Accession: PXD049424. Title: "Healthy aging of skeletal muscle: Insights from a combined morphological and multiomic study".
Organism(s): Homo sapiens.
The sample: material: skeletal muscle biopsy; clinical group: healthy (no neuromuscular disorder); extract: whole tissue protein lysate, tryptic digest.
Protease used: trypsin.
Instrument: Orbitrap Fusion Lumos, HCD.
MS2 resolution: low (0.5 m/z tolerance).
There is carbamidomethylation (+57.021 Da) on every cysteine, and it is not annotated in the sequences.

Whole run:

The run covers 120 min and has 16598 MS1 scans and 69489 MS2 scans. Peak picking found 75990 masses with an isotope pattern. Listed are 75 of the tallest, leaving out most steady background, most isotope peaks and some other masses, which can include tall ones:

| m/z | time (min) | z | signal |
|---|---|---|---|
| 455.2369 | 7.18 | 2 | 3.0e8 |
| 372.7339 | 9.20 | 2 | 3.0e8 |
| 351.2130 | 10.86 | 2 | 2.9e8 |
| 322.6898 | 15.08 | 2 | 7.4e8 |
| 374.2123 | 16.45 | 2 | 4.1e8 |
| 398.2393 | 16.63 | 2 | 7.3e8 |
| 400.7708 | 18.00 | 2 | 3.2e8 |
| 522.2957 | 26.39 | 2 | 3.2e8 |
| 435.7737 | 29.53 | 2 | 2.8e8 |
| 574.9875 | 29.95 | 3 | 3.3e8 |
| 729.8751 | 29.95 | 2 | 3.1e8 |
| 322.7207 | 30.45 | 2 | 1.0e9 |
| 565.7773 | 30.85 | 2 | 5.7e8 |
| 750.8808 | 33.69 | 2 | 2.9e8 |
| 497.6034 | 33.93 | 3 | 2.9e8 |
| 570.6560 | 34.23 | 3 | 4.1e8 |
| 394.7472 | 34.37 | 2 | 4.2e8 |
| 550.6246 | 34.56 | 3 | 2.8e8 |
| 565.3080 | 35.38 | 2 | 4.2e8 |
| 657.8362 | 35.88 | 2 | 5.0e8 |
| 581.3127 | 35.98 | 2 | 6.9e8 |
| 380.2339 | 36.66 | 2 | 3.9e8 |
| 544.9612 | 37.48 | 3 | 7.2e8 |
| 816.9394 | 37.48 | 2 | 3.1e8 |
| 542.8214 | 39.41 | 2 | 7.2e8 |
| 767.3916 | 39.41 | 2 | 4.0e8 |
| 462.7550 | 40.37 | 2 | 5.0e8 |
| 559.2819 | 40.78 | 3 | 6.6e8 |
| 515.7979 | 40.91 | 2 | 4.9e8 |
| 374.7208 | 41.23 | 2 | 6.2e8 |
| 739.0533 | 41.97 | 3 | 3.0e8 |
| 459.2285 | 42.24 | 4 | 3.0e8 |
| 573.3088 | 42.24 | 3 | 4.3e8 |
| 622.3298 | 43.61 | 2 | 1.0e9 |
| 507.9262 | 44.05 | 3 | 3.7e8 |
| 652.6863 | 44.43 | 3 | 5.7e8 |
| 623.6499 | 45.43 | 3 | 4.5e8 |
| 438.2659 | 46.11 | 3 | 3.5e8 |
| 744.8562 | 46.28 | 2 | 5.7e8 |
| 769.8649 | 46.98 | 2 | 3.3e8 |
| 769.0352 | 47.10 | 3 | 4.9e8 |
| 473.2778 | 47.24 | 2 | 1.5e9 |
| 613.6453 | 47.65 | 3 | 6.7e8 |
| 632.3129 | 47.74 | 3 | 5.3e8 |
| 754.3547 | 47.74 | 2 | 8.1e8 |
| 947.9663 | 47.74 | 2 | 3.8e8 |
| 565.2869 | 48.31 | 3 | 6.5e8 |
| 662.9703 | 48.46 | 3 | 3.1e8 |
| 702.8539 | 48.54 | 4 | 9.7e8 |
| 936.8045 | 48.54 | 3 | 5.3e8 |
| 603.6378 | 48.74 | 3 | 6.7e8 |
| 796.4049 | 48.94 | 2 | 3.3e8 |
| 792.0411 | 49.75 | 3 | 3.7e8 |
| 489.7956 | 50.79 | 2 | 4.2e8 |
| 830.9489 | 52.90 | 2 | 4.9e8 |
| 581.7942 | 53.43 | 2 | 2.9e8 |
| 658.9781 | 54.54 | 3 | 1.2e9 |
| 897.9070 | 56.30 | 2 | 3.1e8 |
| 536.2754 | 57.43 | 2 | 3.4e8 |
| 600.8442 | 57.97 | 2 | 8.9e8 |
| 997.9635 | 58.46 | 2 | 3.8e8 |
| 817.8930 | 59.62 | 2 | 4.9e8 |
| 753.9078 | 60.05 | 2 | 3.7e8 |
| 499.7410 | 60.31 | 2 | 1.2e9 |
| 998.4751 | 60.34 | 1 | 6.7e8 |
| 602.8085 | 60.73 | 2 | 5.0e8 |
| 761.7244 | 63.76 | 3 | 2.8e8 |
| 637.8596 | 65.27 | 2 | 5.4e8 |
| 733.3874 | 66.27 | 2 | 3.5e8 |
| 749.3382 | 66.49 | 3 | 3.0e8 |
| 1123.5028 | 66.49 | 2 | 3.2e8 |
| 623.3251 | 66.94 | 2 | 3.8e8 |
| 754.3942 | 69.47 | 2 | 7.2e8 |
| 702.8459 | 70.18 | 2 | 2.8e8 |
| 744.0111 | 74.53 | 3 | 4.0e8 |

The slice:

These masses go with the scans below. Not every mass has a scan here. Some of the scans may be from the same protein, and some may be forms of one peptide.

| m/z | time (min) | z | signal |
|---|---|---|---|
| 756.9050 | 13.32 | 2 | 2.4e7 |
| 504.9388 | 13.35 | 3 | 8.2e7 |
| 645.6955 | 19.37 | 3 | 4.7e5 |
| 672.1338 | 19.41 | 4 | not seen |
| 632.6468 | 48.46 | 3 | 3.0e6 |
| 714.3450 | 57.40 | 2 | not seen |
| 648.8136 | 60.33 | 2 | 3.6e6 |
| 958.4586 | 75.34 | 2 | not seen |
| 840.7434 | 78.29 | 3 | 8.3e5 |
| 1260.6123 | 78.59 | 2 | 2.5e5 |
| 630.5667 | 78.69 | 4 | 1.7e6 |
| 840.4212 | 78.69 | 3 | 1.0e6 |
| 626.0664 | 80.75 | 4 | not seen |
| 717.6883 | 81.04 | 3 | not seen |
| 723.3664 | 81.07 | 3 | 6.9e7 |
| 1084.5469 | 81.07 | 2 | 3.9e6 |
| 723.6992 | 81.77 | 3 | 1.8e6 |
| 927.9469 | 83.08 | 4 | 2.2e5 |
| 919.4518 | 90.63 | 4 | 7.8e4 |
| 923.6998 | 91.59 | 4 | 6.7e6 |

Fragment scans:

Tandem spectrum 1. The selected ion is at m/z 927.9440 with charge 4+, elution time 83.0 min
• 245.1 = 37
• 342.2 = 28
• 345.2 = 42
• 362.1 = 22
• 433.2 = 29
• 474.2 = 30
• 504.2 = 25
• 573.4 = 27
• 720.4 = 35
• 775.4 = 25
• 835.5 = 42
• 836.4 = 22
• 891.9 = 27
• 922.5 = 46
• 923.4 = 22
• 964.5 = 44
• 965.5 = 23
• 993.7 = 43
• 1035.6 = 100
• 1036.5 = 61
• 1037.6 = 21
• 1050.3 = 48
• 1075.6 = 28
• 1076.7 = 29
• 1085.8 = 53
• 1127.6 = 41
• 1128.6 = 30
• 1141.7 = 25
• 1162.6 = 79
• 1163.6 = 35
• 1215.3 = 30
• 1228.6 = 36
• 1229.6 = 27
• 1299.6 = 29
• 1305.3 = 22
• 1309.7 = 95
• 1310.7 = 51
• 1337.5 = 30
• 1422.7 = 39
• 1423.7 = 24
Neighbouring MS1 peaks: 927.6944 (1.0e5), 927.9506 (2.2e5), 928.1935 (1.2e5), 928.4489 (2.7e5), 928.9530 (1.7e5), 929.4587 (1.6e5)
Top hit: KIEFEQFLPM[+15.9949]MQAISNNKDQ[+0.9840]ATYEDFVEGLR
Estimated probability: 25%
Next best: KIEFEQFLPM[+15.9949]MQAISN[+0.9840]NKDQATYEDFVEGLR (25%); KIEFEQFLPM[+15.9949]MQAISNN[+0.9840]KDQATYEDFVEGLR (20%); KIEFEQFLPM[+15.9949]MQ[+0.9840]AISNNKDQATYEDFVEGLR (5%)
The doubt is over which residue is modified.
Source protein: Myosin light chain 1/3, skeletal muscle isoform (MYL1, P05976), if the peptide is right
Matched peaks (first sequence):
1035.6 b8
1036.5 b8 13C
1085.8 y19(2+)
1050.3 y18(2+)
922.5 b7
964.5 y8
993.7 y17(2+)
345.2 y3
835.5 y7
1127.6 y9
1228.6 y10
720.4 y6
1337.5 y23(2+)
474.2 y4
1128.6 y9 13C
1299.6 y11
1229.6 y10 13C
573.4 y5
775.4 b6
965.5 y8 13C
923.4 b7 13C
836.4 y7 13C

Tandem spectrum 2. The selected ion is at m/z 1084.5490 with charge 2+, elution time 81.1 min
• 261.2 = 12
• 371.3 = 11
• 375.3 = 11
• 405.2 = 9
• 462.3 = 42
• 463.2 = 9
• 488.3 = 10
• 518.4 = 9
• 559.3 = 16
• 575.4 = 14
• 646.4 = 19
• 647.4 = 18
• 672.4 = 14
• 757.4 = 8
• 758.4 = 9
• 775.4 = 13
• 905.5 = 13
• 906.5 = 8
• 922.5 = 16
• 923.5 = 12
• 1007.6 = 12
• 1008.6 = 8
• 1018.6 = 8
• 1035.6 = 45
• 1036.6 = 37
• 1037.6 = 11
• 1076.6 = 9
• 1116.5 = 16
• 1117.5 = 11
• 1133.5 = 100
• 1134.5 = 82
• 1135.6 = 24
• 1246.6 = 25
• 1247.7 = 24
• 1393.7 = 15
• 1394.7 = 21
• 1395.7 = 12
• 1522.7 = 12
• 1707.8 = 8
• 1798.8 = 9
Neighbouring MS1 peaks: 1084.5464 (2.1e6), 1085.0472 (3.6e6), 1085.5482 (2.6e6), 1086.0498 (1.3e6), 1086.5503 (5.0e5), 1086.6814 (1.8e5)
Top hit: KIEFEQFLPMMQAISNNK
Estimated probability: 99%
Next best: n/a
Source protein: Myosin light chain 1/3, skeletal muscle isoform (MYL1, P05976)
Matched peaks:
1133.5 y10
1134.5 y10 13C
1035.6 b8
462.3 y4
1036.6 y9
1246.6 y11
1247.7 y11 13C
1394.7 b11
646.4 y6
647.4 b5
922.5 b7
1116.5 y10-NH3
1393.7 y12
575.4 y5
905.5 y8 or b7-NH3
775.4 b6
1522.7 b12
1007.6 a8
1395.7 b11 13C
261.2 y2
923.5 b7 13C
371.3 b3
1037.6 y9 13C
1117.5 y10-NH3 13C
375.3 y3
463.2 y4 13C
758.4 b6-NH3
518.4 b4
757.4 b6-H2O or y7-NH3
1018.6 b8-NH3 or y9-H2O

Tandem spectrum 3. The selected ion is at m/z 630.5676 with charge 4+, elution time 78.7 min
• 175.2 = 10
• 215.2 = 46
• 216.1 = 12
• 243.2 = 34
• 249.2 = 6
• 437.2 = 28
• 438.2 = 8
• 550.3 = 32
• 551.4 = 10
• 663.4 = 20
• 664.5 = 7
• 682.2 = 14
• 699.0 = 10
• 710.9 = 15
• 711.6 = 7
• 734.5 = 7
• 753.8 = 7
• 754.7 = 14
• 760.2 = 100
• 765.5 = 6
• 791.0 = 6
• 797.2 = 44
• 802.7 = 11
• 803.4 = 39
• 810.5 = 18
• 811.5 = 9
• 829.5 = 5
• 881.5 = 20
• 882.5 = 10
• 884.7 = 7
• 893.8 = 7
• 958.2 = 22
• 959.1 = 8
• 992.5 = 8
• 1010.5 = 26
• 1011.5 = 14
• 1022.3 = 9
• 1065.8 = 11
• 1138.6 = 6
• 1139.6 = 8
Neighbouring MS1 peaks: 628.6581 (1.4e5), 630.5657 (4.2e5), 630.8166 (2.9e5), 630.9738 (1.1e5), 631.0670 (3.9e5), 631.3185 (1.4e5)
Top hit: IEFSKEQQDEFKEAFLLFDR
Estimated probability: 99%
Next best: n/a
Source protein: Myosin light chain 1/3, skeletal muscle isoform (MYL1, P05976)
Matched peaks:
760.2 y18(3+)
215.2 a2
243.2 b2
550.3 y4
437.2 y3
1010.5 y8
958.2 y15(2+)
663.4 y5
881.5 y7
810.5 y6
710.9 y17(3+)
1011.5 y8 13C
1065.8 y17(2+)
551.4 y4 13C
699.0 y11-H2O(2+)
882.5 y7 13C
175.2 y1
1022.3 y16(2+)
811.5 y6 13C
992.5 y8-H2O
438.2 y3 13C
893.8 y14(2+)
664.5 y5 13C
734.5 b6
884.7 y14-H2O(2+)
765.5 y12(2+)
1138.6 y9
829.5 y13(2+)

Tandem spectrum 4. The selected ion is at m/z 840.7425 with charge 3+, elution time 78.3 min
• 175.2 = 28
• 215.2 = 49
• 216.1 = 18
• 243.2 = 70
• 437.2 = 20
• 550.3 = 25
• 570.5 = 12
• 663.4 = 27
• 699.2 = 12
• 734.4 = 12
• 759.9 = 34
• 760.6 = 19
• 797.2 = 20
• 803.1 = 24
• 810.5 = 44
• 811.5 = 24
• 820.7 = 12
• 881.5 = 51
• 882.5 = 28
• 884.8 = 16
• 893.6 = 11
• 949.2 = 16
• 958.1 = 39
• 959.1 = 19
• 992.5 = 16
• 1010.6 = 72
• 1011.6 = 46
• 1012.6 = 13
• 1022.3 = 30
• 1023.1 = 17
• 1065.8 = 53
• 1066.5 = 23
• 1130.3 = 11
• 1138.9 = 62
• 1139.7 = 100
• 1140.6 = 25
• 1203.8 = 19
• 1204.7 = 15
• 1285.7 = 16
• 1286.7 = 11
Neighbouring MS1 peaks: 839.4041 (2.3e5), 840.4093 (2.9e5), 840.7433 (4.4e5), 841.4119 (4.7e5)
Top hit: IEFSKEQ[+0.9840]QDEFKEAFLLFDR
Estimated probability: 40%
Next best: IEFSKEQQ[+0.9840]DEFKEAFLLFDR (35%); IEFSKEQQDEFKEAFLLFDR with an M+1 precursor (5%)
Source protein: Myosin light chain 1/3, skeletal muscle isoform (MYL1, P05976)
Matched peaks (first sequence):
1139.7 y18(2+)
1010.6 y8
243.2 b2
1138.9 y9
1065.8 y17(2+)
881.5 y7
215.2 a2
1011.6 y8 13C
810.5 y6
1022.3 y16(2+)
175.2 y1
882.5 y7 13C
663.4 y5
550.3 y4
811.5 y6 13C
803.1 y19(3+)
437.2 y3
992.5 y8-H2O
1285.7 y10
734.4 b6
820.7 b13(2+) or y13-H2O(2+)
1286.7 y10 13C

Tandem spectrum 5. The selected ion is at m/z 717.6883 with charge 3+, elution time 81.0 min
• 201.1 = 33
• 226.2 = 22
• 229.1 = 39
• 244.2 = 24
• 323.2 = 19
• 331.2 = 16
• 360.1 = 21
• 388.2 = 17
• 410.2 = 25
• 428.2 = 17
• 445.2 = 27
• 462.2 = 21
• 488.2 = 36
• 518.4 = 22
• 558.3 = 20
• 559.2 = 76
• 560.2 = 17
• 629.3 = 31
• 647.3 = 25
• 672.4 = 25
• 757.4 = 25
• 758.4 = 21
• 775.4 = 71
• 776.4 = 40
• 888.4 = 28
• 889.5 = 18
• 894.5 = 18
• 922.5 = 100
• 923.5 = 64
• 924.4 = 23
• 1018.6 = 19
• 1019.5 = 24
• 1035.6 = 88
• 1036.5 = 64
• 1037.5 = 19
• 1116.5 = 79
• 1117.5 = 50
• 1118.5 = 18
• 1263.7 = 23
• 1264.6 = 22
Top hit: KIEFEQFLPMMQAISNN[-17.0265]K
Estimated probability: 45%
Next best: KIEFEQFLPMMQAISN[-17.0265]NK (25%)
The doubt is over which residue is modified.
Source protein: Myosin light chain 1/3, skeletal muscle isoform (MYL1, P05976), if the peptide is right
Matched peaks (first sequence):
922.5 b7
1035.6 b8
1116.5 y10
559.2 y10(2+)
775.4 b6
923.5 b7 13C
1036.5 b8 13C
1117.5 y10 13C
776.4 b6 13C
629.3 y6
888.4 y8
445.2 y4
647.3 b5
757.4 y7
1019.5 y9
244.2 y2
1263.7 b10
518.4 b4 or b8(2+)
1264.6 b10 13C
226.2 y2-H2O
462.2 b7(2+)
558.3 y5
1018.6 b8-NH3
889.5 y8 13C
894.5 a7
388.2 b6(2+)
428.2 y4-NH3

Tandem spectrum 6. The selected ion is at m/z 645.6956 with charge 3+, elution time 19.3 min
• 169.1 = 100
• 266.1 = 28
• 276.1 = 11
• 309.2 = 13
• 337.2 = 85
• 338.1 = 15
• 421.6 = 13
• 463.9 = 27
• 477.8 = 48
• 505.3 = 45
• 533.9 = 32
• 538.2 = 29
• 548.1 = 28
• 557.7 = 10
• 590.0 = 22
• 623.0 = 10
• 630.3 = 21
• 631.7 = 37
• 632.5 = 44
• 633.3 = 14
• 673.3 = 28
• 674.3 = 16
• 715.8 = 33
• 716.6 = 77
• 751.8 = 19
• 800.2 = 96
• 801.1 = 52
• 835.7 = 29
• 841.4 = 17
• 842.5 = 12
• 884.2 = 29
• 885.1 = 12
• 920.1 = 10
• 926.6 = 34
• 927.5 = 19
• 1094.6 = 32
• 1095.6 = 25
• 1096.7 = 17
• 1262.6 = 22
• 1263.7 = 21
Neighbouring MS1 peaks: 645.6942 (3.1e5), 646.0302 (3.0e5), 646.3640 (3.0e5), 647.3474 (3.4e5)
Top hit: PAPAPAPAPAPAPAKPKEEK
Estimated probability: 99%
Next best: n/a
Source protein: Myosin light chain 1/3, skeletal muscle isoform (MYL1, P05976)
Matched peaks:
169.1 b2
800.2 y16(2+)
337.2 b4
477.8 y14(3+)
505.3 b6 or b12(2+)
631.7 y12(2+)
926.6 y8
715.8 y14(2+)
533.9 y16(3+)
1094.6 y10
884.2 y18(2+)
835.7 y17(2+)
673.3 b8
548.1 y10(2+)
266.1 b3
463.9 y8(2+)
1095.6 y10 13C
1262.6 y12
630.3 y5
1263.7 y12 13C
751.8 y15(2+)
927.5 y8 13C
841.4 b10
674.3 b8 13C
421.6 y12(3+) or b10(2+)
309.2 a4
276.1 y2
623.0 y12-H2O(2+)

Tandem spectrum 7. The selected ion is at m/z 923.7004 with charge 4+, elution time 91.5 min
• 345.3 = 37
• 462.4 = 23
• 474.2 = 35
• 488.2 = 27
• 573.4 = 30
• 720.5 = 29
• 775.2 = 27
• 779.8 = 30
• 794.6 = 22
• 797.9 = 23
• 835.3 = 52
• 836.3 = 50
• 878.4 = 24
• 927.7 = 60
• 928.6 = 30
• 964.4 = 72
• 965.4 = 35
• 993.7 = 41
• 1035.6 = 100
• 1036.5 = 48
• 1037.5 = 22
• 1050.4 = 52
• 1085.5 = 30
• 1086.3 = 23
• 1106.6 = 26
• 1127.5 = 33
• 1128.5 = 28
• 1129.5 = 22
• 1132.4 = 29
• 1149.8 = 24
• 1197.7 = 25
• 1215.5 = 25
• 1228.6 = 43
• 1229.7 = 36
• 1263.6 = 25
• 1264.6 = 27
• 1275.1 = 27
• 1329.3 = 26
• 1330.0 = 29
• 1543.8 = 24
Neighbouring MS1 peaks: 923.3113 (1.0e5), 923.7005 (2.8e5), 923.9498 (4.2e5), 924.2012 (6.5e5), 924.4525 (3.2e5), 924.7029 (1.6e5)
Top hit: KIEFEQFLPMMQAISNNKDQATYEDFVEGLR
Estimated probability: 99%
Next best: n/a
Source protein: Myosin light chain 1/3, skeletal muscle isoform (MYL1, P05976)
Matched peaks:
1035.6 b8
964.4 y8
1050.4 y18(2+)
835.3 y7
1036.5 b8 13C
1228.6 y10
993.7 y17(2+)
345.3 y3
1229.7 y10 13C
965.4 y8 13C
474.2 y4
1127.5 y9
1085.5 y19(2+)
573.4 y5
720.5 y6
1128.5 y9 13C
775.2 b6
1329.3 y23(2+)
1215.5 y21(2+)
1263.6 b10
1149.8 y20(2+)
797.9 b13(2+)

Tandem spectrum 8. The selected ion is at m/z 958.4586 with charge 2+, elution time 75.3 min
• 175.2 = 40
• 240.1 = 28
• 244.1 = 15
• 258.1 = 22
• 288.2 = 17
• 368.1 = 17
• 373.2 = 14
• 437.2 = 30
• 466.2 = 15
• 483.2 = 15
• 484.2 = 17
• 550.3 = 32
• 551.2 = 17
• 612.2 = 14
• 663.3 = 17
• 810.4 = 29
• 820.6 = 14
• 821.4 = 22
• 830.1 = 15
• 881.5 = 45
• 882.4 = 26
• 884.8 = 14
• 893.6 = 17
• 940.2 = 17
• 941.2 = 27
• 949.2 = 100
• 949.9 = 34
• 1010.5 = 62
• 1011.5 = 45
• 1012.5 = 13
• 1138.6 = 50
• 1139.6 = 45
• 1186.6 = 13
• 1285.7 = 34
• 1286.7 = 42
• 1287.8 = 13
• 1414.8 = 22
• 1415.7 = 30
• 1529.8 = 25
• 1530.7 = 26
Top hit: EQQDEFKEAFLLFDR with an M+1 precursor
Estimated probability: 45%
Next best: n/a
Source protein: Myosin light chain 1/3, skeletal muscle isoform (MYL1, P05976), if the peptide is right
Matched peaks:
949.2 precursor-H2O(2+)
1010.5 y8
1138.6 y9
1011.5 y8 13C
881.5 y7
1139.6 y9 13C
175.2 y1
949.9 precursor-NH3(2+)
1285.7 y10
550.3 y4
437.2 y3
810.4 y6
240.1 b2-H2O
882.4 y7 13C
1530.7 y12 13C
1529.8 y12
1414.8 y11
258.1 b2
368.1 b3-H2O
893.6 y14(2+)
663.3 y5
484.2 b4-NH3
483.2 b4-H2O
820.6 y13-H2O(2+)
612.2 b5-H2O

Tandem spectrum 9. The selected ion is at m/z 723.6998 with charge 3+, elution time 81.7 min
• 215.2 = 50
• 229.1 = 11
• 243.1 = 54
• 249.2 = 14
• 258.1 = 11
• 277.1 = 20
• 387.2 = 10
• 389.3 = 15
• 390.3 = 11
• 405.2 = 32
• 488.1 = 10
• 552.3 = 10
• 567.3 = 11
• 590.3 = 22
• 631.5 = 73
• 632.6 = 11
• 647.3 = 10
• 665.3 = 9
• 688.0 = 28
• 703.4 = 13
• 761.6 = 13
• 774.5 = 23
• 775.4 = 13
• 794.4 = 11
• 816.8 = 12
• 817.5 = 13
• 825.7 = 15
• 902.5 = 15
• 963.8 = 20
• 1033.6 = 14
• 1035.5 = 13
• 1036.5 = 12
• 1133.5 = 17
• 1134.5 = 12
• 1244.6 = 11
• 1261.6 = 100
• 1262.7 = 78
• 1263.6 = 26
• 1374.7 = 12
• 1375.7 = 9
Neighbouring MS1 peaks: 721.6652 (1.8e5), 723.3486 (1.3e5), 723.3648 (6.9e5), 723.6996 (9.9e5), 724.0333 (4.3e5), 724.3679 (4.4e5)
Top hit: unknown

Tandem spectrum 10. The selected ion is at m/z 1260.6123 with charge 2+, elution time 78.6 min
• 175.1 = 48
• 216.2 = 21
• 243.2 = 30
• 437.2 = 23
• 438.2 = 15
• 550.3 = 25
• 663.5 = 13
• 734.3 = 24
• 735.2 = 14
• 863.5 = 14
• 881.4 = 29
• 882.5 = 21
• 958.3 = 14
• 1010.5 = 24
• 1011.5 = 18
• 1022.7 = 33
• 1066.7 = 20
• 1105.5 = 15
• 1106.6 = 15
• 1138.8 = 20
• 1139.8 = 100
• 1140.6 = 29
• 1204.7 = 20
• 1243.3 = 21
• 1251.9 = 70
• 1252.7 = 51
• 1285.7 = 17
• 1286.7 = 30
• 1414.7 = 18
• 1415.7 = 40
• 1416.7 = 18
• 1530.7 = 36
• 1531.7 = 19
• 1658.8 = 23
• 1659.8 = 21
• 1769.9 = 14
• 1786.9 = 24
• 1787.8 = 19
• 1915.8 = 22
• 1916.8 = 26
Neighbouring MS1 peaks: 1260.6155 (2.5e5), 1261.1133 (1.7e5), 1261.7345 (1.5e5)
Top hit: IEFSKEQQ[+0.9840]DEFKEAFLLFDR
Estimated probability: 45%
Next best: IEFSKEQ[+0.9840]QDEFKEAFLLFDR (35%)
The doubt is over which residue is modified.
Source protein: Myosin light chain 1/3, skeletal muscle isoform (MYL1, P05976), if the peptide is right
Matched peaks (first sequence):
1139.8 y18(2+)
1251.9 precursor-H2O(2+)
175.1 y1
1022.7 y16(2+)
243.2 b2
881.4 y7
1916.8 y15 13C
550.3 y4
1786.9 y14
1010.5 y8
734.3 b6
437.2 y3
1658.8 y13
1915.8 y15
1659.8 y13 13C
882.5 y7 13C
1138.8 y9
1787.8 y14 13C
1414.7 y11
1011.5 y8 13C
1285.7 y10
1106.6 b9
735.2 b6 13C
863.5 y7-H2O
1769.9 y14-NH3
663.5 y5

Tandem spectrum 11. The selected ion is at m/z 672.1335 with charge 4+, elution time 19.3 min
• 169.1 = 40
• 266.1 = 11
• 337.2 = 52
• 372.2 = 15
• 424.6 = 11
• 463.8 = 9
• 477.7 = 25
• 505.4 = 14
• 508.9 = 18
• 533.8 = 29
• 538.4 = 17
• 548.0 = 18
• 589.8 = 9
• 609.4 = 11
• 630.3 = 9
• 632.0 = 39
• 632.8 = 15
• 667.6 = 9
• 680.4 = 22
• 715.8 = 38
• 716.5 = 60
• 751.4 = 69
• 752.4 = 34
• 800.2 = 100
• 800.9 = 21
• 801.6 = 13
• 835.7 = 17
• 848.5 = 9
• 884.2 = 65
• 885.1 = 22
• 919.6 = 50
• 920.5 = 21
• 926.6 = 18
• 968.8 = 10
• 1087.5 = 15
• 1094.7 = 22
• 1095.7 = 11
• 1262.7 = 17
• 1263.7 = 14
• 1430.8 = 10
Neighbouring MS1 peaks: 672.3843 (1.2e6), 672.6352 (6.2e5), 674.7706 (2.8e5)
Compared with scan 6, the neutral mass is about 750.44 Da heavier. Recurring here: that scan's y12, y12(2+), y14(2+), y14(3+), y16(2+), y16(3+), y17(2+) and y18(2+). Shifted by that mass: scan 6's b4 to 1087.5 (b13 here).
Top hit: KPVAAAAAAPAPAPAPAPAPAPAKPKEEK
Estimated probability: 99%
Next best: n/a
Source protein: Myosin light chain 1/3, skeletal muscle isoform (MYL1, P05976)
Matched peaks:
800.2 y16(2+)
751.4 b9 or y15(2+)
884.2 y18(2+)
919.6 b11 or y19(2+)
632.0 y12(2+)
715.8 y14(2+)
533.8 y16(3+)
477.7 y14(3+)
680.4 b8
1094.7 y10
548.0 y10(2+)
508.9 b12(2+)
926.6 y8
538.4 b6
1262.7 y12
835.7 y17(2+)
1087.5 b13
1263.7 y12 13C
1095.7 y10 13C
609.4 b7
424.6 b10(2+)
1430.8 y14
589.8 y18(3+)
848.5 b10
630.3 y5
463.8 y8(2+)

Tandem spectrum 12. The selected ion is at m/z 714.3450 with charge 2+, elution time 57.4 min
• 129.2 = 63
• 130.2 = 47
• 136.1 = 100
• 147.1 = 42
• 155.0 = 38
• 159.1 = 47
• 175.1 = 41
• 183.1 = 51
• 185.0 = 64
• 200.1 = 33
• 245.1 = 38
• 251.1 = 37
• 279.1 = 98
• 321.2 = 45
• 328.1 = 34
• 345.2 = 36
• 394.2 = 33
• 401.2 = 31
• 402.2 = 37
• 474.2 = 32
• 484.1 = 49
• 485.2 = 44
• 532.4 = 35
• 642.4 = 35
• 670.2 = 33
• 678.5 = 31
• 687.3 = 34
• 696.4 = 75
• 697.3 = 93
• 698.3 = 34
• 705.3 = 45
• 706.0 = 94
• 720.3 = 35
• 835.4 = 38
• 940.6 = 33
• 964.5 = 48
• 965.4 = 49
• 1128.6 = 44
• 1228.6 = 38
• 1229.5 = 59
Against scan 7, the neutral mass is about 2264.10 Da lighter. Shared peaks include scan 7's y3, y4, y6, y7, y8 and y10.
Top hit: QATYEDFVEGLR
Estimated probability: 99%
Next best: n/a
Source protein: Myosin light chain 1/3, skeletal muscle isoform (MYL1, P05976)
Matched peaks:
136.1 Y immonium
183.1 b2-NH3
964.5 y8
705.3 precursor-H2O(2+)
175.1 y1
835.4 y7
1228.6 y10
345.2 y3
720.3 y6
200.1 b2
474.2 y4

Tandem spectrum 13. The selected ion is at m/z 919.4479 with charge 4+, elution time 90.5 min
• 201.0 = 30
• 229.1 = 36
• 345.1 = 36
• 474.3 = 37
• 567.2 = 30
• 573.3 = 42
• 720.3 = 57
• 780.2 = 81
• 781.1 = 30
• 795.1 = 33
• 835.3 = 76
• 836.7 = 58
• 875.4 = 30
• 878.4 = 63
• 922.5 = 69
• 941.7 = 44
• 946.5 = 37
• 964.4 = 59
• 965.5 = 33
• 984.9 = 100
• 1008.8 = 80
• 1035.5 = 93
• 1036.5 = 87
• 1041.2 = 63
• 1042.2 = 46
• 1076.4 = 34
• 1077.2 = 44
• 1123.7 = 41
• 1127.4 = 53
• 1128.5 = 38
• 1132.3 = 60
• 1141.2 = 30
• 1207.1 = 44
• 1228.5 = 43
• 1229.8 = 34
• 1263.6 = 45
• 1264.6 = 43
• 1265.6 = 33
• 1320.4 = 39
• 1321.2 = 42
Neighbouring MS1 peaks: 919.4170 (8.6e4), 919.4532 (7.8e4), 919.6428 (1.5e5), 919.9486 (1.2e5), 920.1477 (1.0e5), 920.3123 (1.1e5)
Top hit: KIEFEQFLPMMQAISN[-17.0265]NKDQATYEDFVEGLR
Estimated probability: 30%
Next best: KIEFEQFLPMMQAISNN[-17.0265]KDQATYEDFVEGLR (30%); KIEFEQFLPMMQAISNNKDQ[-17.0265]ATYEDFVEGLR (15%)
The doubt is over which residue is modified.
Source protein: Myosin light chain 1/3, skeletal muscle isoform (MYL1, P05976), if the peptide is right
Matched peaks (first sequence):
984.9 y17(2+)
1035.5 b8
835.3 y7
922.5 b7
964.4 y8
720.3 y6
1127.4 y9
1263.6 b10
1077.2 y19(2+)
941.7 y16(2+)
1228.5 y10
1264.6 b10 13C
573.3 y5
1320.4 y23(2+)
1128.5 y9 13C
474.3 y4
345.1 y3
965.5 y8 13C
1141.2 y20(2+)

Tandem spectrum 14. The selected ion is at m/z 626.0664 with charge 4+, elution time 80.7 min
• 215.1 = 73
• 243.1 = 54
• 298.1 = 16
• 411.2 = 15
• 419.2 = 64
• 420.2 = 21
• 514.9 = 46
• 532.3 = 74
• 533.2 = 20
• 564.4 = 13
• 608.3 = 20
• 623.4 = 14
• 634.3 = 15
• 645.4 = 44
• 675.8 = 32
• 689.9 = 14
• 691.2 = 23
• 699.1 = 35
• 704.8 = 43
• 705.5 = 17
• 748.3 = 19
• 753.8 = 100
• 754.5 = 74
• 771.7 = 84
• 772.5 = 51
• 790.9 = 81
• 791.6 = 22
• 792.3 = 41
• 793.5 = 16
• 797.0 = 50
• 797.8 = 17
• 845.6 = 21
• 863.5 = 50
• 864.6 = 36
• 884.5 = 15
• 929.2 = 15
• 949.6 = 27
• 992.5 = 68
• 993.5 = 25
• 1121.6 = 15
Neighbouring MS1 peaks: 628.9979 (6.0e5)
Compared with scan 3, this peptide measures about 18.00 Da lighter. Shared peaks include scan 3's b2. Shifted by that mass: scan 3's y3 to 419.2, y4 to 532.3, y5 to 645.4, y6 to 792.3, y7 to 863.5.
Top hit: IEFSKEQQDEFKEAFLLFD[-18.0106]R
Estimated probability: 85%
Next best: n/a
Source protein: Myosin light chain 1/3, skeletal muscle isoform (MYL1, P05976)
Matched peaks:
753.8 y18(3+)
532.3 y4
215.1 a2
992.5 y8
419.2 y3
243.1 b2
863.5 y7
797.0 y19(3+)
645.4 y5
704.8 y17(3+)
792.3 y6
864.6 y7 13C
699.1 y11(2+)
675.8 y16(3+)
993.5 y8 13C
691.2 b11(2+)
420.2 y3 13C
533.2 y4 13C
793.5 y6 13C
884.5 y14(2+)
929.2 b15(2+)
634.3 y10(2+)
689.9 y11-H2O(2+)

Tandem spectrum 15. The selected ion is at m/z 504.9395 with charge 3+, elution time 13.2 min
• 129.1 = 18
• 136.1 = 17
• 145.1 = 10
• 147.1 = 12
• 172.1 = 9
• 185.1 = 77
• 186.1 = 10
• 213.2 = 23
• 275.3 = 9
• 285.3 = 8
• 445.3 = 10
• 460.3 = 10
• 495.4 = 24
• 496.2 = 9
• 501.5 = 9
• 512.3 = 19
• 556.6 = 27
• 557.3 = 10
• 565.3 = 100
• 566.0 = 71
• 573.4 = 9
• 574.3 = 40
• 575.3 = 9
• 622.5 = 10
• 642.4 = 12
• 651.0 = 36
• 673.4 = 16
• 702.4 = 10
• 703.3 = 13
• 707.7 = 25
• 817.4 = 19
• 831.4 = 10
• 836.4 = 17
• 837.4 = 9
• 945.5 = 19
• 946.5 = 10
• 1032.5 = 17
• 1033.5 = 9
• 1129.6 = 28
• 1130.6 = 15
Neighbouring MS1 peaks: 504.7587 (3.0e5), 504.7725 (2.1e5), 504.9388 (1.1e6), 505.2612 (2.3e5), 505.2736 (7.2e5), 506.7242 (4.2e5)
Top hit: VLGNPSNEELNAKK
Estimated probability: 99%
Next best: n/a
Source protein: Myosin light chain 1/3, skeletal muscle isoform (MYL1, P05976)
Matched peaks:
565.3 y10(2+)
185.1 a2
651.0 y12(2+)
1129.6 y10
707.7 y13(2+)
213.2 b2
945.5 y8
129.1 y1-H2O
1032.5 y9
1130.6 y10 13C
147.1 y1
622.5 y11(2+)
831.4 y7
702.4 y6
460.3 y4
946.5 y8 13C
573.4 y5
275.3 y2
1033.5 y9 13C

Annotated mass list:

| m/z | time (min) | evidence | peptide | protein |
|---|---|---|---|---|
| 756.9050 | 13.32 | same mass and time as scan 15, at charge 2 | VLGNPSNEELNAKK | MYL1 |
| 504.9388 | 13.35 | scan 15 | VLGNPSNEELNAKK | MYL1 |
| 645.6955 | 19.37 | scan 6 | PAPAPAPAPAPAPAKPKEEK | MYL1 |
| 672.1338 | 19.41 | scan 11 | KPVAAAAAAPAPAPAPAPAPAPAKPKEEK | MYL1 |
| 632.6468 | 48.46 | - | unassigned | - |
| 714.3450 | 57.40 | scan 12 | QATYEDFVEGLR | MYL1 |
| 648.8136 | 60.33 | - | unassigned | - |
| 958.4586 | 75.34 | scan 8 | EQQDEFKEAFLLFDR with an M+1 precursor (only a guess) | MYL1, if the peptide is right |
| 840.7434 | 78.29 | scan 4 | IEFSKEQ[+0.9840]QDEFKEAFLLFDR (modification uncertain) | MYL1 |
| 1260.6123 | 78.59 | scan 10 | IEFSKEQQ[+0.9840]DEFKEAFLLFDR (only a guess) | MYL1, if the peptide is right |
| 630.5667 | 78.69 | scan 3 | IEFSKEQQDEFKEAFLLFDR | MYL1 |
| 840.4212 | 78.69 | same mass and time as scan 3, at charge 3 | IEFSKEQQDEFKEAFLLFDR | MYL1 |
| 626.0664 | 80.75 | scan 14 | IEFSKEQQDEFKEAFLLFD[-18.0106]R | MYL1 |
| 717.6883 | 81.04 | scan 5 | KIEFEQFLPMMQAISNN[-17.0265]K (only a guess) | MYL1, if the peptide is right |
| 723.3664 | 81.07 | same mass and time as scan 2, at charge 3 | KIEFEQFLPMMQAISNNK | MYL1 |
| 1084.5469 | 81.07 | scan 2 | KIEFEQFLPMMQAISNNK | MYL1 |
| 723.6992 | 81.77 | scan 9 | unassigned | - |
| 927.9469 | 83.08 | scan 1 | KIEFEQFLPM[+15.9949]MQAISNNKDQ[+0.9840]ATYEDFVEGLR (only a guess) | MYL1, if the peptide is right |
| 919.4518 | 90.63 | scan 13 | KIEFEQFLPMMQAISN[-17.0265]NKDQATYEDFVEGLR (only a guess) | MYL1, if the peptide is right |
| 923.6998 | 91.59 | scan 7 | KIEFEQFLPMMQAISNNKDQATYEDFVEGLR | MYL1 |

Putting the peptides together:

- Scans 2, 3, 4, 6, 7, 11, 12, 14 and 15: 7 peptides of Myosin light chain 1/3, skeletal muscle isoform (MYL1, P05976). These scans cover residues 9-37, 45-64 and 94-137 of its 194 residues. Scans 1, 5, 8, 10 and 13 may belong here too.